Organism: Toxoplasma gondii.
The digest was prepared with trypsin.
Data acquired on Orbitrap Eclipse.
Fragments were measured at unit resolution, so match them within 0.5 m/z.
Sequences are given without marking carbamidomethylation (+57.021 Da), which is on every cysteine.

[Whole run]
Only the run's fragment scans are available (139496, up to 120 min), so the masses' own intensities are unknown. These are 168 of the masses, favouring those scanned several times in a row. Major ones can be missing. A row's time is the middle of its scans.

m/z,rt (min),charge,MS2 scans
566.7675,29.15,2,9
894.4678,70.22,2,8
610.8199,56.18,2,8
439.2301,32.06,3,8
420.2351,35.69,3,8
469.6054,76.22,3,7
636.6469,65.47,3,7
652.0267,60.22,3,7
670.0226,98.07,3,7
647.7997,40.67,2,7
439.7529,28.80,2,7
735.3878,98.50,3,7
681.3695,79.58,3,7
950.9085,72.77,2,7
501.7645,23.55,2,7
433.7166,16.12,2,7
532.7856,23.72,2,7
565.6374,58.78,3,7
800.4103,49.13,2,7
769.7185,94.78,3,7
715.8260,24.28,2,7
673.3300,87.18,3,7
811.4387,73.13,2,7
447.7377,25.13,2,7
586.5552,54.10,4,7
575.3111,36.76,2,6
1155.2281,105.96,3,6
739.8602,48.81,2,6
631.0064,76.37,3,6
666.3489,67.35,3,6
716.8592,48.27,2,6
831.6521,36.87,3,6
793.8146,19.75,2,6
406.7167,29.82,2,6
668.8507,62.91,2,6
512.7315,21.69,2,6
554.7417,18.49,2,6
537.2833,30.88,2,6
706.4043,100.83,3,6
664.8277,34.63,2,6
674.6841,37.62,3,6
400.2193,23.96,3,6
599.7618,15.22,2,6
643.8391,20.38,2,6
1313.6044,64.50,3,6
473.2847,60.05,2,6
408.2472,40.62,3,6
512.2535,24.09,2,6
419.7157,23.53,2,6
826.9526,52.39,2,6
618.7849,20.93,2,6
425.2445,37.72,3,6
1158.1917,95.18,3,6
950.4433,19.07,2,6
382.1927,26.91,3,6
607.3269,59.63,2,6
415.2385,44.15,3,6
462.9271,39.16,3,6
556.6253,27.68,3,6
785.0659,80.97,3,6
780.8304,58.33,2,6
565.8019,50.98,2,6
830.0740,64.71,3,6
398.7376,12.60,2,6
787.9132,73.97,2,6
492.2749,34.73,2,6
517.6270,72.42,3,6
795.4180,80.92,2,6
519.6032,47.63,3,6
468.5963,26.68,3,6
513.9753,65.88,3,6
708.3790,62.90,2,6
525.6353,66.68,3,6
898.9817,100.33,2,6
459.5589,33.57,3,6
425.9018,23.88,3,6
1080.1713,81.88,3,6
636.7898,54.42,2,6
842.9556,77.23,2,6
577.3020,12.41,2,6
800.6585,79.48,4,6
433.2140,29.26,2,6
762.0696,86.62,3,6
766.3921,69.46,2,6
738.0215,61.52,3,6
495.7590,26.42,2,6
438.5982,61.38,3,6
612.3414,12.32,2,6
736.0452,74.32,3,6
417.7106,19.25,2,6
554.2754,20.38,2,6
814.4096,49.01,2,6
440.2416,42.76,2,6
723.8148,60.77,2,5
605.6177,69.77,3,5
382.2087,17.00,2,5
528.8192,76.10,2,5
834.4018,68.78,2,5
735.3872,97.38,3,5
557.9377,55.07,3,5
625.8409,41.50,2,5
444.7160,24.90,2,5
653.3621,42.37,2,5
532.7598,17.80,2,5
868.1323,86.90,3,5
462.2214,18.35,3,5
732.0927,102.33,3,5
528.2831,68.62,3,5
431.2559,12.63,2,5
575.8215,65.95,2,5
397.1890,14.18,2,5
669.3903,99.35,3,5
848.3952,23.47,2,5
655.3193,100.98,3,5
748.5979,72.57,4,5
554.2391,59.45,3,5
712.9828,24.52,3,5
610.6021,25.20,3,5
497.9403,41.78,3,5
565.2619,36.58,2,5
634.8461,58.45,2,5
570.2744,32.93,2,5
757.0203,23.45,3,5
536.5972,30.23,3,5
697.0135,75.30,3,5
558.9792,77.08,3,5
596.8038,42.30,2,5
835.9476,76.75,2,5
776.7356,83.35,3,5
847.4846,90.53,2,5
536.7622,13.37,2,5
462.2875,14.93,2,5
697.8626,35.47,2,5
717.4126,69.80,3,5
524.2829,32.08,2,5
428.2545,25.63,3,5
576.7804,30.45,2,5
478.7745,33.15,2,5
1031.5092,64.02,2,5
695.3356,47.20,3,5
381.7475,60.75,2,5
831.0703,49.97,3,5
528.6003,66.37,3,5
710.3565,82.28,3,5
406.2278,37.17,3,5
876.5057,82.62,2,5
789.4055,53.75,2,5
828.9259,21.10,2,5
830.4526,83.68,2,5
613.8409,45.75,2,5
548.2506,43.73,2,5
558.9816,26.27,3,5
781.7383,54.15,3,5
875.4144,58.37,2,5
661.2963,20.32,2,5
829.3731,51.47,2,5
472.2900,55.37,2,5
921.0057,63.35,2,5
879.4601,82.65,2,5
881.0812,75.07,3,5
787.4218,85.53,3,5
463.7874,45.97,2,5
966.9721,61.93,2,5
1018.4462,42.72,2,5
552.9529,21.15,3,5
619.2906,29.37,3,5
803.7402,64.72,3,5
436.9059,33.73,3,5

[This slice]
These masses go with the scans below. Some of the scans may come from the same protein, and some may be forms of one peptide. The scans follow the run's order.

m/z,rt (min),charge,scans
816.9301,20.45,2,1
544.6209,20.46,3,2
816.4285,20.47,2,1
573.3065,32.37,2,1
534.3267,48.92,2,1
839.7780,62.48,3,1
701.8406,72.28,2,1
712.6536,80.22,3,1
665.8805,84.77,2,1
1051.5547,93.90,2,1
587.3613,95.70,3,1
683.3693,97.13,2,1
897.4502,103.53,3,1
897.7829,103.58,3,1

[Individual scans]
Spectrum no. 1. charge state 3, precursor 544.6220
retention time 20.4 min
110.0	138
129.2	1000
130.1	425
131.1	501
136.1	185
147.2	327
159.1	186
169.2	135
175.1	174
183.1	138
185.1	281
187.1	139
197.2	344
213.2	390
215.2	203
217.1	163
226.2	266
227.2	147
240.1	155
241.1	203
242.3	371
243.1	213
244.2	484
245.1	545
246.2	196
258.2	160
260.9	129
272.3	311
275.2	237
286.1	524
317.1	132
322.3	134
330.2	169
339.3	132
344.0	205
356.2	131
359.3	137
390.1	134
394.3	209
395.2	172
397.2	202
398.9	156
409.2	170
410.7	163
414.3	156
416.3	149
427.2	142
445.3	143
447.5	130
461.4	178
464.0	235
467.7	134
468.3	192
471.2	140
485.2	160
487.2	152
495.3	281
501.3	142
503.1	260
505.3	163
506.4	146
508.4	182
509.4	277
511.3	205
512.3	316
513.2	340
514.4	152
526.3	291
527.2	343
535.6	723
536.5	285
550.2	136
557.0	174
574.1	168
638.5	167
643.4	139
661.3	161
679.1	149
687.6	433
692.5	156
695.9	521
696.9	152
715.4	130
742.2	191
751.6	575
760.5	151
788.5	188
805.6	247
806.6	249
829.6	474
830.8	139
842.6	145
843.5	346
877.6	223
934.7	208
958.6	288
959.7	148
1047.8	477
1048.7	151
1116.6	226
Identified fragments: y1 +K 147.2 | y2 +K 275.2 | y4 +DD 505.3 | y7 +TAK 805.6 | y8 +E 934.7 | y9 +L 1047.8 | y10++ +V 574.1 | y11++ +E 638.5 | y12++ +D 695.9 | b2 +LQ 242.3 | b7++ 414.3 | y1-H2O 129.2 | b3-H2O 339.3 | y9 M+1 1048.7
Matches:
  LQDEVLETAKDDKK, probability 0.99

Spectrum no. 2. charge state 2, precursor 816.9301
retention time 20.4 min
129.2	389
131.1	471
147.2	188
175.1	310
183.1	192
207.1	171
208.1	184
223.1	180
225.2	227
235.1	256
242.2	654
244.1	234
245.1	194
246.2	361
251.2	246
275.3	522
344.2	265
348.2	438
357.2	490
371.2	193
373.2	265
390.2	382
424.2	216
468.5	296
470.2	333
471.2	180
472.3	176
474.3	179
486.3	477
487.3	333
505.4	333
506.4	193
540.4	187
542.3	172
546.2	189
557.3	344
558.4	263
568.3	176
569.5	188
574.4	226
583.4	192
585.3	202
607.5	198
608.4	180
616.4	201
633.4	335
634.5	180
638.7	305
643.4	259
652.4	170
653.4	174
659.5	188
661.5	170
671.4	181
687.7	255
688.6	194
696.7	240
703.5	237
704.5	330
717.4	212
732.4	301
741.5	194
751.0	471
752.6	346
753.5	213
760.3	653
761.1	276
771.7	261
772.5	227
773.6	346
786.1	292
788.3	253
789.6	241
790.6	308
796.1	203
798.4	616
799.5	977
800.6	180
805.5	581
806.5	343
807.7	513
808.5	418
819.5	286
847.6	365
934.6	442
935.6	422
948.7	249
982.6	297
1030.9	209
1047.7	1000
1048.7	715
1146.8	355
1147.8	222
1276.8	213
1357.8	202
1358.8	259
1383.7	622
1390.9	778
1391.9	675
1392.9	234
Identified fragments: y1 +K 147.2 | y2 +K 275.3 | y3 +D 390.2 | y4 +D 505.4 | y5 +K 633.4 | y6 +A 704.5 | y7 +T 805.5 | y8 +E 934.6 | y9 +L 1047.7 | y10 +V 1146.8 | y11++ +E 638.7 | y12 +D 1390.9 | y13++ +Q 760.3 | b2 +LQ 242.2 | b3 +D 357.2 | b4 +E 486.3 | b5 +V 585.3 | b12 1357.8 | y1-H2O 129.2 | y3-NH3 373.2 | y5-NH3 616.4 | b2-NH3 225.2 | b5-NH3 568.3 | b9-NH3 982.6 | prec-H2O++ 807.7 | y5 M+1 634.5 | y7 M+1 806.5 | y9 M+1 1048.7 | y10 M+1 1147.8 | y12 M+1 1391.9
Matches:
  LQDEVLETAKDDKK selected as M+1, probability 0.99

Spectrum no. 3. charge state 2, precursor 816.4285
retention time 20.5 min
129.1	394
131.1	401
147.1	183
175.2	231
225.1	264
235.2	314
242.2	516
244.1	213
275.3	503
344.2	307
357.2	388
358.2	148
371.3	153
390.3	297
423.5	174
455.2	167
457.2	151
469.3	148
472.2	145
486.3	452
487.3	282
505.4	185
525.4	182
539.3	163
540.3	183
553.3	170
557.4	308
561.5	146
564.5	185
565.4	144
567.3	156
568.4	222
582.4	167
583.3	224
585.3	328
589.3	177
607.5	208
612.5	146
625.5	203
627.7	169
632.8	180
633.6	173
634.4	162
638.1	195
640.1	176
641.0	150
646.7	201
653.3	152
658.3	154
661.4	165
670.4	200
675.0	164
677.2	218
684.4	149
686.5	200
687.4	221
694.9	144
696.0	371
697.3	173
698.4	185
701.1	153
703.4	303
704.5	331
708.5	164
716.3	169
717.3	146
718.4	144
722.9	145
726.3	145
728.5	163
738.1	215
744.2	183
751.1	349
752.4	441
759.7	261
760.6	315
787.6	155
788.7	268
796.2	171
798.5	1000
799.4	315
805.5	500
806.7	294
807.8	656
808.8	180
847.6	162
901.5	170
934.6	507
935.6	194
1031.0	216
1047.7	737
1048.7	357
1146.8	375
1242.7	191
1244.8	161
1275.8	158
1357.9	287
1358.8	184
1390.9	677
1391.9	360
Same neutral mass as scan 1, at another charge and at about the same time. The peaks in common include scan 1's b2, y1, y2, y4, y7, y8, y9 and y12++.
Identified fragments: y1 +K 147.1 | y2 +K 275.3 | y3 +D 390.3 | y4 +D 505.4 | y6 +AK 704.5 | y7 +T 805.5 | y8 +E 934.6 | y9 +L 1047.7 | y10 +V 1146.8 | y11 +E 1275.8 | y12 +D 1390.9 | y12++ 696.0 | b2 +LQ 242.2 | b3 +D 357.2 | b4 +E 486.3 | b5 +V 585.3 | b6 +L 698.4 | b11 1242.7 | y1-H2O 129.1 | b2-NH3 225.1 | b4-NH3 469.3 | b5-H2O 567.3 | b5-NH3 568.4 | a5 557.4 | a6 670.4 | prec-H2O++ 807.8 | y7 M+1 806.7 | y8 M+1 935.6 | y9 M+1 1048.7 | y12 M+1 1391.9
Matches:
  LQDEVLETAKDDKK, probability 0.99

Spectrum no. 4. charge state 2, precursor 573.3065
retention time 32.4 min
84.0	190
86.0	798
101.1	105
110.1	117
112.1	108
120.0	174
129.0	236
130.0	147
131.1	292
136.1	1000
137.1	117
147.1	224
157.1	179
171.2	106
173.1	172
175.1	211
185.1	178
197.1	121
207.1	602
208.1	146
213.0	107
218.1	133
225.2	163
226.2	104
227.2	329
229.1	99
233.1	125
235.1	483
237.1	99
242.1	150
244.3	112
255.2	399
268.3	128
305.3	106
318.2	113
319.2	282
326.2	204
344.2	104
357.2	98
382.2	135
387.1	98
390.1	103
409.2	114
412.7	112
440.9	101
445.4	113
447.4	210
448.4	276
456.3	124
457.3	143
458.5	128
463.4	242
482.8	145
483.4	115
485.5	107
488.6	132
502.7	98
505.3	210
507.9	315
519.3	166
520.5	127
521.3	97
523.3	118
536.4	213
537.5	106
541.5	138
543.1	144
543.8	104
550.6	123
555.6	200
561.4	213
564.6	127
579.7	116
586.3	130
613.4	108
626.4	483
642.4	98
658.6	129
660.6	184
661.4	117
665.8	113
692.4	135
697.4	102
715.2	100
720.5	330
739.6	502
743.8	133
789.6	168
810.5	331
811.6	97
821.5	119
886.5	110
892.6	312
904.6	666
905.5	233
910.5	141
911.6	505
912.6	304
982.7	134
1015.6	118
Compared with scan 3, this peptide measures about 486.24 Da lighter. Recurring here: that scan's y1. Shifted by that mass: scan 3's y6 to 218.1 (y2 here), y7 to 319.2 (y3 here), y8 to 448.4 (y4 here), y9 to 561.4 (y5 here), y10 to 660.6 (y6 here).
Identified fragments: y1 +K 147.1 | y2 +A 218.1 | y3 +T 319.2 | y4 +E 448.4 | y5 +L 561.4 | y6 +V 660.6 | y7 +E 789.6 | y8 +D 904.6 | y8-H2O 886.5 | y9-NH3 1015.6 | b2-NH3 225.2 | b8-H2O 910.5 | prec-H2O++ 564.6 | y8 M+1 905.5
Matches:
  LQDEVLETAK, probability 0.99

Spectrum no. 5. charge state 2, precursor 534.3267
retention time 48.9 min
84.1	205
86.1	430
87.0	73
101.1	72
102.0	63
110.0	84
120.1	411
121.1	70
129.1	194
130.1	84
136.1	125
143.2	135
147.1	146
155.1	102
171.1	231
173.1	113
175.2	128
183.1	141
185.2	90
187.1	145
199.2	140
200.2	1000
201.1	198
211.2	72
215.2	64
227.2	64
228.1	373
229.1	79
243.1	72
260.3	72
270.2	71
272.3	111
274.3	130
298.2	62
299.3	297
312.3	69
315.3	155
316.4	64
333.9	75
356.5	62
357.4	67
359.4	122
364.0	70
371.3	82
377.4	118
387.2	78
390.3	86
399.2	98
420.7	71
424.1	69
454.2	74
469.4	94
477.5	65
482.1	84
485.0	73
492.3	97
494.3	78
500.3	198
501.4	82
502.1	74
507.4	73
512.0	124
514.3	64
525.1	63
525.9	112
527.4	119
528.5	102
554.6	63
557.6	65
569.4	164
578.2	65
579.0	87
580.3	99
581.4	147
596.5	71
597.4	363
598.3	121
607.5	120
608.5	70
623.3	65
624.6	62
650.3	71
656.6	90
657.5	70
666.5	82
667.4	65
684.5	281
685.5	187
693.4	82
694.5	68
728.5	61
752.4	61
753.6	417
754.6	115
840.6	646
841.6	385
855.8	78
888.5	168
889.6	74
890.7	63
Identified fragments: y1 +K 147.1 | y2 +L 260.3 | y3 +V 359.4 | y5 +PI 569.4 | y7 +PS 753.6 | y7++ 377.4 | y8 +S 840.6 | b2 +NI 228.1 | b3 +S 315.3 | y1-H2O 129.1 | b2-NH3 211.2 | b3-NH3 298.2 | b6-H2O 578.2 | a2 200.2 | L/I immonium 86.1 | y7 M+1 754.6 | y8 M+1 841.6
Matches:
  NISPSPIVLK, probability 0.99

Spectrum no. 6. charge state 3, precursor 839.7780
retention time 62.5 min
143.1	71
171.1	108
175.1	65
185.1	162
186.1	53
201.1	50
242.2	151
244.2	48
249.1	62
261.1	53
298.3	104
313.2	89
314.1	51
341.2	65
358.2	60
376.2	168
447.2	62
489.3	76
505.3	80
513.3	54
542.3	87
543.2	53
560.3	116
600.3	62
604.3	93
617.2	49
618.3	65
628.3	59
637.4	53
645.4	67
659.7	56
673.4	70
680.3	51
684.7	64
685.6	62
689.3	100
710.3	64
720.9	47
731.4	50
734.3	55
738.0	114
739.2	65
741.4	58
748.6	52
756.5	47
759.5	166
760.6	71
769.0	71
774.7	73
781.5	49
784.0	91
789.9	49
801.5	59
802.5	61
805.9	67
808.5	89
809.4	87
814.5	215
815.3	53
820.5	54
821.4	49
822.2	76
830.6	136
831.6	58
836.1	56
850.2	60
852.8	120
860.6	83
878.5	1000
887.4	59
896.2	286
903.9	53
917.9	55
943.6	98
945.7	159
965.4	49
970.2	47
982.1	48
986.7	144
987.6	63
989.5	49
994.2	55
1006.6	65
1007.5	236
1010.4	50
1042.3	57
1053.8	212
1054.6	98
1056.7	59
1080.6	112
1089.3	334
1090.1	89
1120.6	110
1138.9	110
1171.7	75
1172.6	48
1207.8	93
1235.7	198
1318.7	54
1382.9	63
Identified fragments: y1 +R 175.1 | y6 604.3 | y10 986.7 | y18++ 852.8 | y19++ +S 896.2 | y20++ +V 945.7 | y22++ +SE 1053.8 | y23++ +A 1089.3 | y24++ +V 1138.9 | b2 +GL 171.1 | b3 +A 242.2 | b4 +V 341.2 | b7 +ASE 628.3 | b9 +VS 814.5 | y2-H2O 244.2 | a2 143.1 | a4 313.2 | y16++ or y24+++ 759.5 | y10 M+1 987.6
Matches:
  GLAVASEVSSVSAGSTKPEGVGTALSR, probability 0.99

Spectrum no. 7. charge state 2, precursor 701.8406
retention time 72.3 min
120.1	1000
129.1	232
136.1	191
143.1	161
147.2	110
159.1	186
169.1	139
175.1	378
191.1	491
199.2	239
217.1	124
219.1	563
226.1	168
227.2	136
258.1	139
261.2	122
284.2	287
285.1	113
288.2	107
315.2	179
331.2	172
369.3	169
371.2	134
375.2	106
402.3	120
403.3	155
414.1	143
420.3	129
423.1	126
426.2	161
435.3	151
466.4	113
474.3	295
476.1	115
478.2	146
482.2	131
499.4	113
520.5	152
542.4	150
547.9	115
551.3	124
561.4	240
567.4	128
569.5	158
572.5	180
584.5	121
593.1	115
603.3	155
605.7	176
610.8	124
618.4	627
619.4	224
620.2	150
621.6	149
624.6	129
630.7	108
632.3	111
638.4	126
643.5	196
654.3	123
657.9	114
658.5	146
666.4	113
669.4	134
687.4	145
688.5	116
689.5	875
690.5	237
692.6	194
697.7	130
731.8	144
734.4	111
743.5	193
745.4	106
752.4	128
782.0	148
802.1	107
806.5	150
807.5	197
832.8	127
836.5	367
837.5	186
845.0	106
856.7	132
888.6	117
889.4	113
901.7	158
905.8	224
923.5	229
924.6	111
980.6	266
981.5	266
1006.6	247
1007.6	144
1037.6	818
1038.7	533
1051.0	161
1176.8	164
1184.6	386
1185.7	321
Identified fragments: y1 +R 175.1 | y3 +LD 403.3 | y4 +A 474.3 | y5 +S 561.4 | y6 +G 618.4 | y7 +A 689.5 | y8 +F 836.5 | y9 +S 923.5 | y10 +G 980.6 | y11 +G 1037.6 | y12 +F 1184.6 | y13++ +F 666.4 | b2 +AF 219.1 | b6 567.4 | a2 191.1 | F immonium 120.1 | y6 M+1 619.4 | y7 M+1 690.5 | y8 M+1 837.5 | y9 M+1 924.6 | y11 M+1 1038.7 | y12 M+1 1185.7
Matches:
  AFFGGSFAGSALDR, probability 0.99

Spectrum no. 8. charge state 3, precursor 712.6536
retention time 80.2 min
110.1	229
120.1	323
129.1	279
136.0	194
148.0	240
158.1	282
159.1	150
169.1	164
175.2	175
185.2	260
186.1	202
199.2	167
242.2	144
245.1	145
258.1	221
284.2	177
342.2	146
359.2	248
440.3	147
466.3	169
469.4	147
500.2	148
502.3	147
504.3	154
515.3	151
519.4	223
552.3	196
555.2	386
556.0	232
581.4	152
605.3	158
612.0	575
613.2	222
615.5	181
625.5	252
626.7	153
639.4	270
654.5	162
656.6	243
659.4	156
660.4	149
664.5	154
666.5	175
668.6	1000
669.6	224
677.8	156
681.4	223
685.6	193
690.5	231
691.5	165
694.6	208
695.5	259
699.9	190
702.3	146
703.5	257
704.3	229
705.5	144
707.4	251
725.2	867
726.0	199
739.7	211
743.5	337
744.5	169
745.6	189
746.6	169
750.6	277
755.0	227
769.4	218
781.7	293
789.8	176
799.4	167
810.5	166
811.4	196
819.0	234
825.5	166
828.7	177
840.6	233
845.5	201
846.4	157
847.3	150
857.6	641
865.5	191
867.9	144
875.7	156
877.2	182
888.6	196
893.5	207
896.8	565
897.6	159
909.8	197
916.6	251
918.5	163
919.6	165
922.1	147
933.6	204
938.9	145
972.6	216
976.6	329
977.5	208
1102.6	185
Identified fragments: y1 +R 175.2 | y3 +PS 359.2 | y4 +C 519.4 | y5 +H 656.6 | y6 +L 769.4 | y7 +F 916.6 | y9 +GE 1102.6 | y10++ +F 625.5 | H immonium 110.1 | F immonium 120.1
Matches:
  NASDLQEEFGEFLHCPSR, probability 0.75

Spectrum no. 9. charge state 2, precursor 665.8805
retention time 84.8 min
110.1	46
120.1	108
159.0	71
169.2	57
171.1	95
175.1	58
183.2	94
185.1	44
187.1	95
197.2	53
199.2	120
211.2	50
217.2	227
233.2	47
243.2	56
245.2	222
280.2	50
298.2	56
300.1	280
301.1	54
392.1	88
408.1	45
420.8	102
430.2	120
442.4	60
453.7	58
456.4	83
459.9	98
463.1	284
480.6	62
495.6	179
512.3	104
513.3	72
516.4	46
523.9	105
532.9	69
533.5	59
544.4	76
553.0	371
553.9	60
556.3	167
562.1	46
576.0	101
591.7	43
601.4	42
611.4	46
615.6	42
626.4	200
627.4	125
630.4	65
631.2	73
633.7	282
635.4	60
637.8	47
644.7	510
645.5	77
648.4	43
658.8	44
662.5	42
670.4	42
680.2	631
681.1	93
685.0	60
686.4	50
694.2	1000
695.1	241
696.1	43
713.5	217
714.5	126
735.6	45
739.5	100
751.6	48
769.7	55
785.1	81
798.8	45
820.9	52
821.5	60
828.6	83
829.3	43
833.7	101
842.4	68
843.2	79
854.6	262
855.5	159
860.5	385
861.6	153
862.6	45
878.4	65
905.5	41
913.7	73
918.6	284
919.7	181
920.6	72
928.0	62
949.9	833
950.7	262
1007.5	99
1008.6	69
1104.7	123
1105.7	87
Identified fragments: y1 +R 175.1 | y4 +PGL 442.4 | y6 +PS 626.4 | y7 +S 713.5 | y8 +F 860.5 | y9 +F 1007.5 | y10 +P 1104.7 | y10++ 553.0 | y5-NH3 512.3 | a2 199.2 | F immonium 120.1 | y7 M+1 714.5 | y8 M+1 861.6 | y9 M+1 1008.6 | y10 M+1 1105.7
Matches:
  LLPFFSPSPGLR, probability 0.95

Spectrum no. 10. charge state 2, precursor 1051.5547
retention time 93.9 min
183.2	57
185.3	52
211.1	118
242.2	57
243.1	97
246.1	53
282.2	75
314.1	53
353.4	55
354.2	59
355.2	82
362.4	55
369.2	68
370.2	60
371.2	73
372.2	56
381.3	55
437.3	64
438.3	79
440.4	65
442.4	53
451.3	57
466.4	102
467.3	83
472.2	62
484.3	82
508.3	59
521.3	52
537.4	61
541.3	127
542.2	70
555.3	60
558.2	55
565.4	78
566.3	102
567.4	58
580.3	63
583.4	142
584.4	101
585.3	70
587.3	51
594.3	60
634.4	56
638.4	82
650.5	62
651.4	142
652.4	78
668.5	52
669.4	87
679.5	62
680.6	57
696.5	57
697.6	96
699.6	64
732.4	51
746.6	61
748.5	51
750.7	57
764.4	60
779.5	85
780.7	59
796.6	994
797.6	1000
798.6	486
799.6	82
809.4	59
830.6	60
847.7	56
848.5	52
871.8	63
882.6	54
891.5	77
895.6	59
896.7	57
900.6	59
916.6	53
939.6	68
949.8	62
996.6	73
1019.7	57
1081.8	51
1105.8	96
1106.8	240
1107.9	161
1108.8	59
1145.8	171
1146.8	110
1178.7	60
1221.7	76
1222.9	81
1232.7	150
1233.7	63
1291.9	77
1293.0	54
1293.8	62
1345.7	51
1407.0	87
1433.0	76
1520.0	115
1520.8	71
Identified fragments: y2 +VK 246.1 | y4 +FD 508.3 | y10 1145.8 | y11 +S 1232.7 | y12 +L 1345.7 | y13 +S 1433.0 | y14 +S 1520.0 | b6 583.4 | y7-H2O 830.6 | b4-H2O 381.3 | b6-H2O 565.4 | b6-NH3 566.3 | b10-H2O 939.6 | a4 371.2 | a5 484.3 | y10 M+1 1146.8 | y11 M+1 1233.7 | y14 M+1 1520.8
Matches:
  ETAPLASSLSPAEQLVFDVK, probability 0.90

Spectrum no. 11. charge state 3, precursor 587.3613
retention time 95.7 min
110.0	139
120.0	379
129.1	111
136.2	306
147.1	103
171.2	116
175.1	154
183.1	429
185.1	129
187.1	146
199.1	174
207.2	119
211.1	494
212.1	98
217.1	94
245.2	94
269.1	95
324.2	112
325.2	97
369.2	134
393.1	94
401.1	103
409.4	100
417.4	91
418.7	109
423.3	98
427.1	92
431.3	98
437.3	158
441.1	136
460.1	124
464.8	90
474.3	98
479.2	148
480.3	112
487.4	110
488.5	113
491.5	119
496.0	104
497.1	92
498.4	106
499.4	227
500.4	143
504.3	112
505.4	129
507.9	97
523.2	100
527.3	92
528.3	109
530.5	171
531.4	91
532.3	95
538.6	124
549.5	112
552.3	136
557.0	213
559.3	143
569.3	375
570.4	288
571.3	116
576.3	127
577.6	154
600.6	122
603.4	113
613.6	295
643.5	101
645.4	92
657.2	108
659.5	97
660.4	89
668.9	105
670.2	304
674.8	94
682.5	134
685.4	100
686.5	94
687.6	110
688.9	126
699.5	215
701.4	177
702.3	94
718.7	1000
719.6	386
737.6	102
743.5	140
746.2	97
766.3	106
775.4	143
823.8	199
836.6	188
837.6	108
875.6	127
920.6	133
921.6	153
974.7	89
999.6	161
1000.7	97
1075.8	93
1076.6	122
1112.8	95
Identified fragments: y5 499.4 | y7 +LS 699.5 | y8 +H 836.6 | y9 +Y 999.6 | y10++ +L 557.0 | y11++ +L 613.6 | y12++ +L 670.2 | y13++ +P 718.7 | y15++ +PL 823.8 | b2 +LP 211.1 | b3 +L 324.2 | a2 183.1 | Y immonium 136.2 | y8 M+1 837.6 | y9 M+1 1000.7
Matches:
  LPLPLLLYHLSPVGAR selected as M+1, probability 0.99

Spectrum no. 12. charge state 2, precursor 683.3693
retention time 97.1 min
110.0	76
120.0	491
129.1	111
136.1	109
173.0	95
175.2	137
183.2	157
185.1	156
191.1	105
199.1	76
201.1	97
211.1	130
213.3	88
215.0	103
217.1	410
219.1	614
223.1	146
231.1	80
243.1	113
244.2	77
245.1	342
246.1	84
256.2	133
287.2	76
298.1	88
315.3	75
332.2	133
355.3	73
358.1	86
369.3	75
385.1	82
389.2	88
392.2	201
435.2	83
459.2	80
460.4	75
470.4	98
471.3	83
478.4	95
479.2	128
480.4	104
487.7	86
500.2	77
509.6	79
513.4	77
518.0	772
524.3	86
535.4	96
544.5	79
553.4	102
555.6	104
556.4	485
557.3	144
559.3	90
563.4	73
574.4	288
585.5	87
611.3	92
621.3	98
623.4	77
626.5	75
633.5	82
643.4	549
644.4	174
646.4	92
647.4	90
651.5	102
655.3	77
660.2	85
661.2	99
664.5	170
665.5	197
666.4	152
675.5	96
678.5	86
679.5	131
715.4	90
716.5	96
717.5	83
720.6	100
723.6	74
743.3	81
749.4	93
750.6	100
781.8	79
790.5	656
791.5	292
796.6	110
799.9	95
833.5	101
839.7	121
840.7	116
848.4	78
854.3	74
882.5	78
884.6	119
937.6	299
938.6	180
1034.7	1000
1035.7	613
Identified fragments: y1 +R 175.2 | y5 459.2 | y6 +P 556.4 | y7 +S 643.4 | y8 +F 790.5 | y9 +F 937.6 | y10 +P 1034.7 | y10++ 518.0 | y11++ +L 574.4 | b2 +FA 219.1 | b3 +L 332.2 | b6 +PFF 723.6 | y7-NH3 626.5 | b2-H2O 201.1 | a2 191.1 | y6 M+1 557.3 | y7 M+1 644.4 | y8 M+1 791.5 | y9 M+1 938.6 | y10 M+1 1035.7
Matches:
  FALPFFSPGGLGR, probability 0.99

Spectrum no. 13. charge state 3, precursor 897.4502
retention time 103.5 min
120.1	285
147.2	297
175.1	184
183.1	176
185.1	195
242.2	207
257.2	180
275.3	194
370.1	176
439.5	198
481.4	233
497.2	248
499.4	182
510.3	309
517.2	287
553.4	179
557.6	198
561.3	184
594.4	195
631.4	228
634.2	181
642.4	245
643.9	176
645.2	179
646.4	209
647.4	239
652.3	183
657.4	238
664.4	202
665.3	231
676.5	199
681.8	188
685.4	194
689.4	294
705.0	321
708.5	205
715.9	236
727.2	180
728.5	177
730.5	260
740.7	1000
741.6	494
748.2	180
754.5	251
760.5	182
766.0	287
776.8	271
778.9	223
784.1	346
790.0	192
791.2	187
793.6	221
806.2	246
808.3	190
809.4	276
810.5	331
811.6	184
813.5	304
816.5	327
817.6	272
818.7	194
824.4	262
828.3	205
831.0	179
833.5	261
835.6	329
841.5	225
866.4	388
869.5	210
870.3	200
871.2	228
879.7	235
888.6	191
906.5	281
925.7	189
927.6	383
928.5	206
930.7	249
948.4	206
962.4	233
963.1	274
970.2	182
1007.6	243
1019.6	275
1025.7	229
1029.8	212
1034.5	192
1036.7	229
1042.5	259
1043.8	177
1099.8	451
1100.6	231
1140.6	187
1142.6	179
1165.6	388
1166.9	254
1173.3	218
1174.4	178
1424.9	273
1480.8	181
Identified fragments: y1 +K 147.2 | y2 +Q 275.3 | y4 +EL 517.2 | y5 +E 646.4 | y6 +Y 809.4 | y8 +QV 1036.7 | y9 +E 1165.6 | y11 +CV 1424.9 | y13++ +LQ 833.5 | y15++ +PS 925.7 | b2 +QI 242.2 | b3 +Q 370.1 | b6 +QLE 740.7 | b7 +T 841.5 | b9 +PS 1025.7 | y2-H2O 257.2 | b5-NH3 594.4 | b9-H2O 1007.6 | b12-H2O++ 705.0 | a7 813.5 | b7-NH3 or y13-H2O++ 824.4 | b6 M+1 741.6
Matches:
  QIQQLETPSLQCVEQVYEELQK, probability 0.99

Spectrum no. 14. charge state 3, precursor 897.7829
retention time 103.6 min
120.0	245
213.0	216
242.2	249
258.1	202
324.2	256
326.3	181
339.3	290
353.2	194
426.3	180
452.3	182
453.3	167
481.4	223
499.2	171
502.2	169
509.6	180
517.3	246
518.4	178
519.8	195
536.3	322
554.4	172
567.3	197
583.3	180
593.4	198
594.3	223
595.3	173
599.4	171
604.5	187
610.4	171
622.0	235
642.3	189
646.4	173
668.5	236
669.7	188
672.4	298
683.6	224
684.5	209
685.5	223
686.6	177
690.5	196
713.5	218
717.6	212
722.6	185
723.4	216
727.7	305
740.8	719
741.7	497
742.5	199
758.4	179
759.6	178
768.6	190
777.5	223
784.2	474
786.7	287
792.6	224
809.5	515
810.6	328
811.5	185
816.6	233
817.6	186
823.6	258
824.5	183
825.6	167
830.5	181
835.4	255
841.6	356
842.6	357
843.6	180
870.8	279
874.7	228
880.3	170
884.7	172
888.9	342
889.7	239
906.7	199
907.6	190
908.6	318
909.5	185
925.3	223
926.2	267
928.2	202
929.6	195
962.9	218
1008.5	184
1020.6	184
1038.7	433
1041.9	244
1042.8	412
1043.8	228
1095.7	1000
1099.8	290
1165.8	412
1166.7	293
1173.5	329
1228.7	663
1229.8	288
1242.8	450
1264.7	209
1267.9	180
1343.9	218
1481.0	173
Identified fragments: y5 646.4 | y6 +Y 809.5 | y7 +V 908.6 | y9 +EQ 1165.8 | y10 +V 1264.7 | b2 +QI 242.2 | b7 841.6 | b4-NH3 481.4 | b6-NH3 723.4 | b7-H2O 823.6 | y6 M+1 810.6 | y7 M+1 909.5 | y9 M+1 1166.7
Matches:
  QIQQLETPSLQCVEQVYEELQK selected as M+1, probability 0.90

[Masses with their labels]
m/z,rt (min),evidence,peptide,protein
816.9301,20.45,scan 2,LQDEVLETAKDDKK selected as M+1,LSM4
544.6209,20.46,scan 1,LQDEVLETAKDDKK,LSM4
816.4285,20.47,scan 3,LQDEVLETAKDDKK,LSM4
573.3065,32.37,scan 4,LQDEVLETAK,LSM4
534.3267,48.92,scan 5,NISPSPIVLK,DrpA
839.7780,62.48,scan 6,GLAVASEVSSVSAGSTKPEGVGTALSR,Ig-like domain-containing protein (S8F9Y6)
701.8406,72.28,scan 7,AFFGGSFAGSALDR,DrpA
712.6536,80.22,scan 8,NASDLQEEFGEFLHCPSR (uncertain),"DrpA, if the peptide is right"
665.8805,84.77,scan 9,LLPFFSPSPGLR,Ig-like domain-containing protein (S8F9Y6)
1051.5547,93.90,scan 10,ETAPLASSLSPAEQLVFDVK,Ig-like domain-containing protein (S8F9Y6)
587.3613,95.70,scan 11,LPLPLLLYHLSPVGAR selected as M+1,Ig-like domain-containing protein (S8F9Y6)
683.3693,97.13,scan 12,FALPFFSPGGLGR,Ig-like domain-containing protein (S8F9Y6)
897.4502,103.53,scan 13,QIQQLETPSLQCVEQVYEELQK,DrpA
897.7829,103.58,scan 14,QIQQLETPSLQCVEQVYEELQK selected as M+1,DrpA

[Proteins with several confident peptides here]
- Scans 1, 2, 3 and 4: 2 peptides of U6 snRNA-associated Sm-like protein LSm4 (LSM4, A0A125YMX1). These scans cover residues 72-85 of its 121 residues.
- Scans 5, 7, 13 and 14: 3 peptides of Dynamin-related protein (DrpA, B9V0F0). These scans cover residues 114-123, 416-437 and 658-671 of its 802 residues. Scan 8 may belong here too.
- Scans 6, 9, 10, 11 and 12: 5 peptides of Ig-like domain-containing protein (TGME49_242780, S8F9Y6). These scans cover residues 131-150, 180-206, 734-749, 2886-2897 and 2900-2912 of its 4031 residues.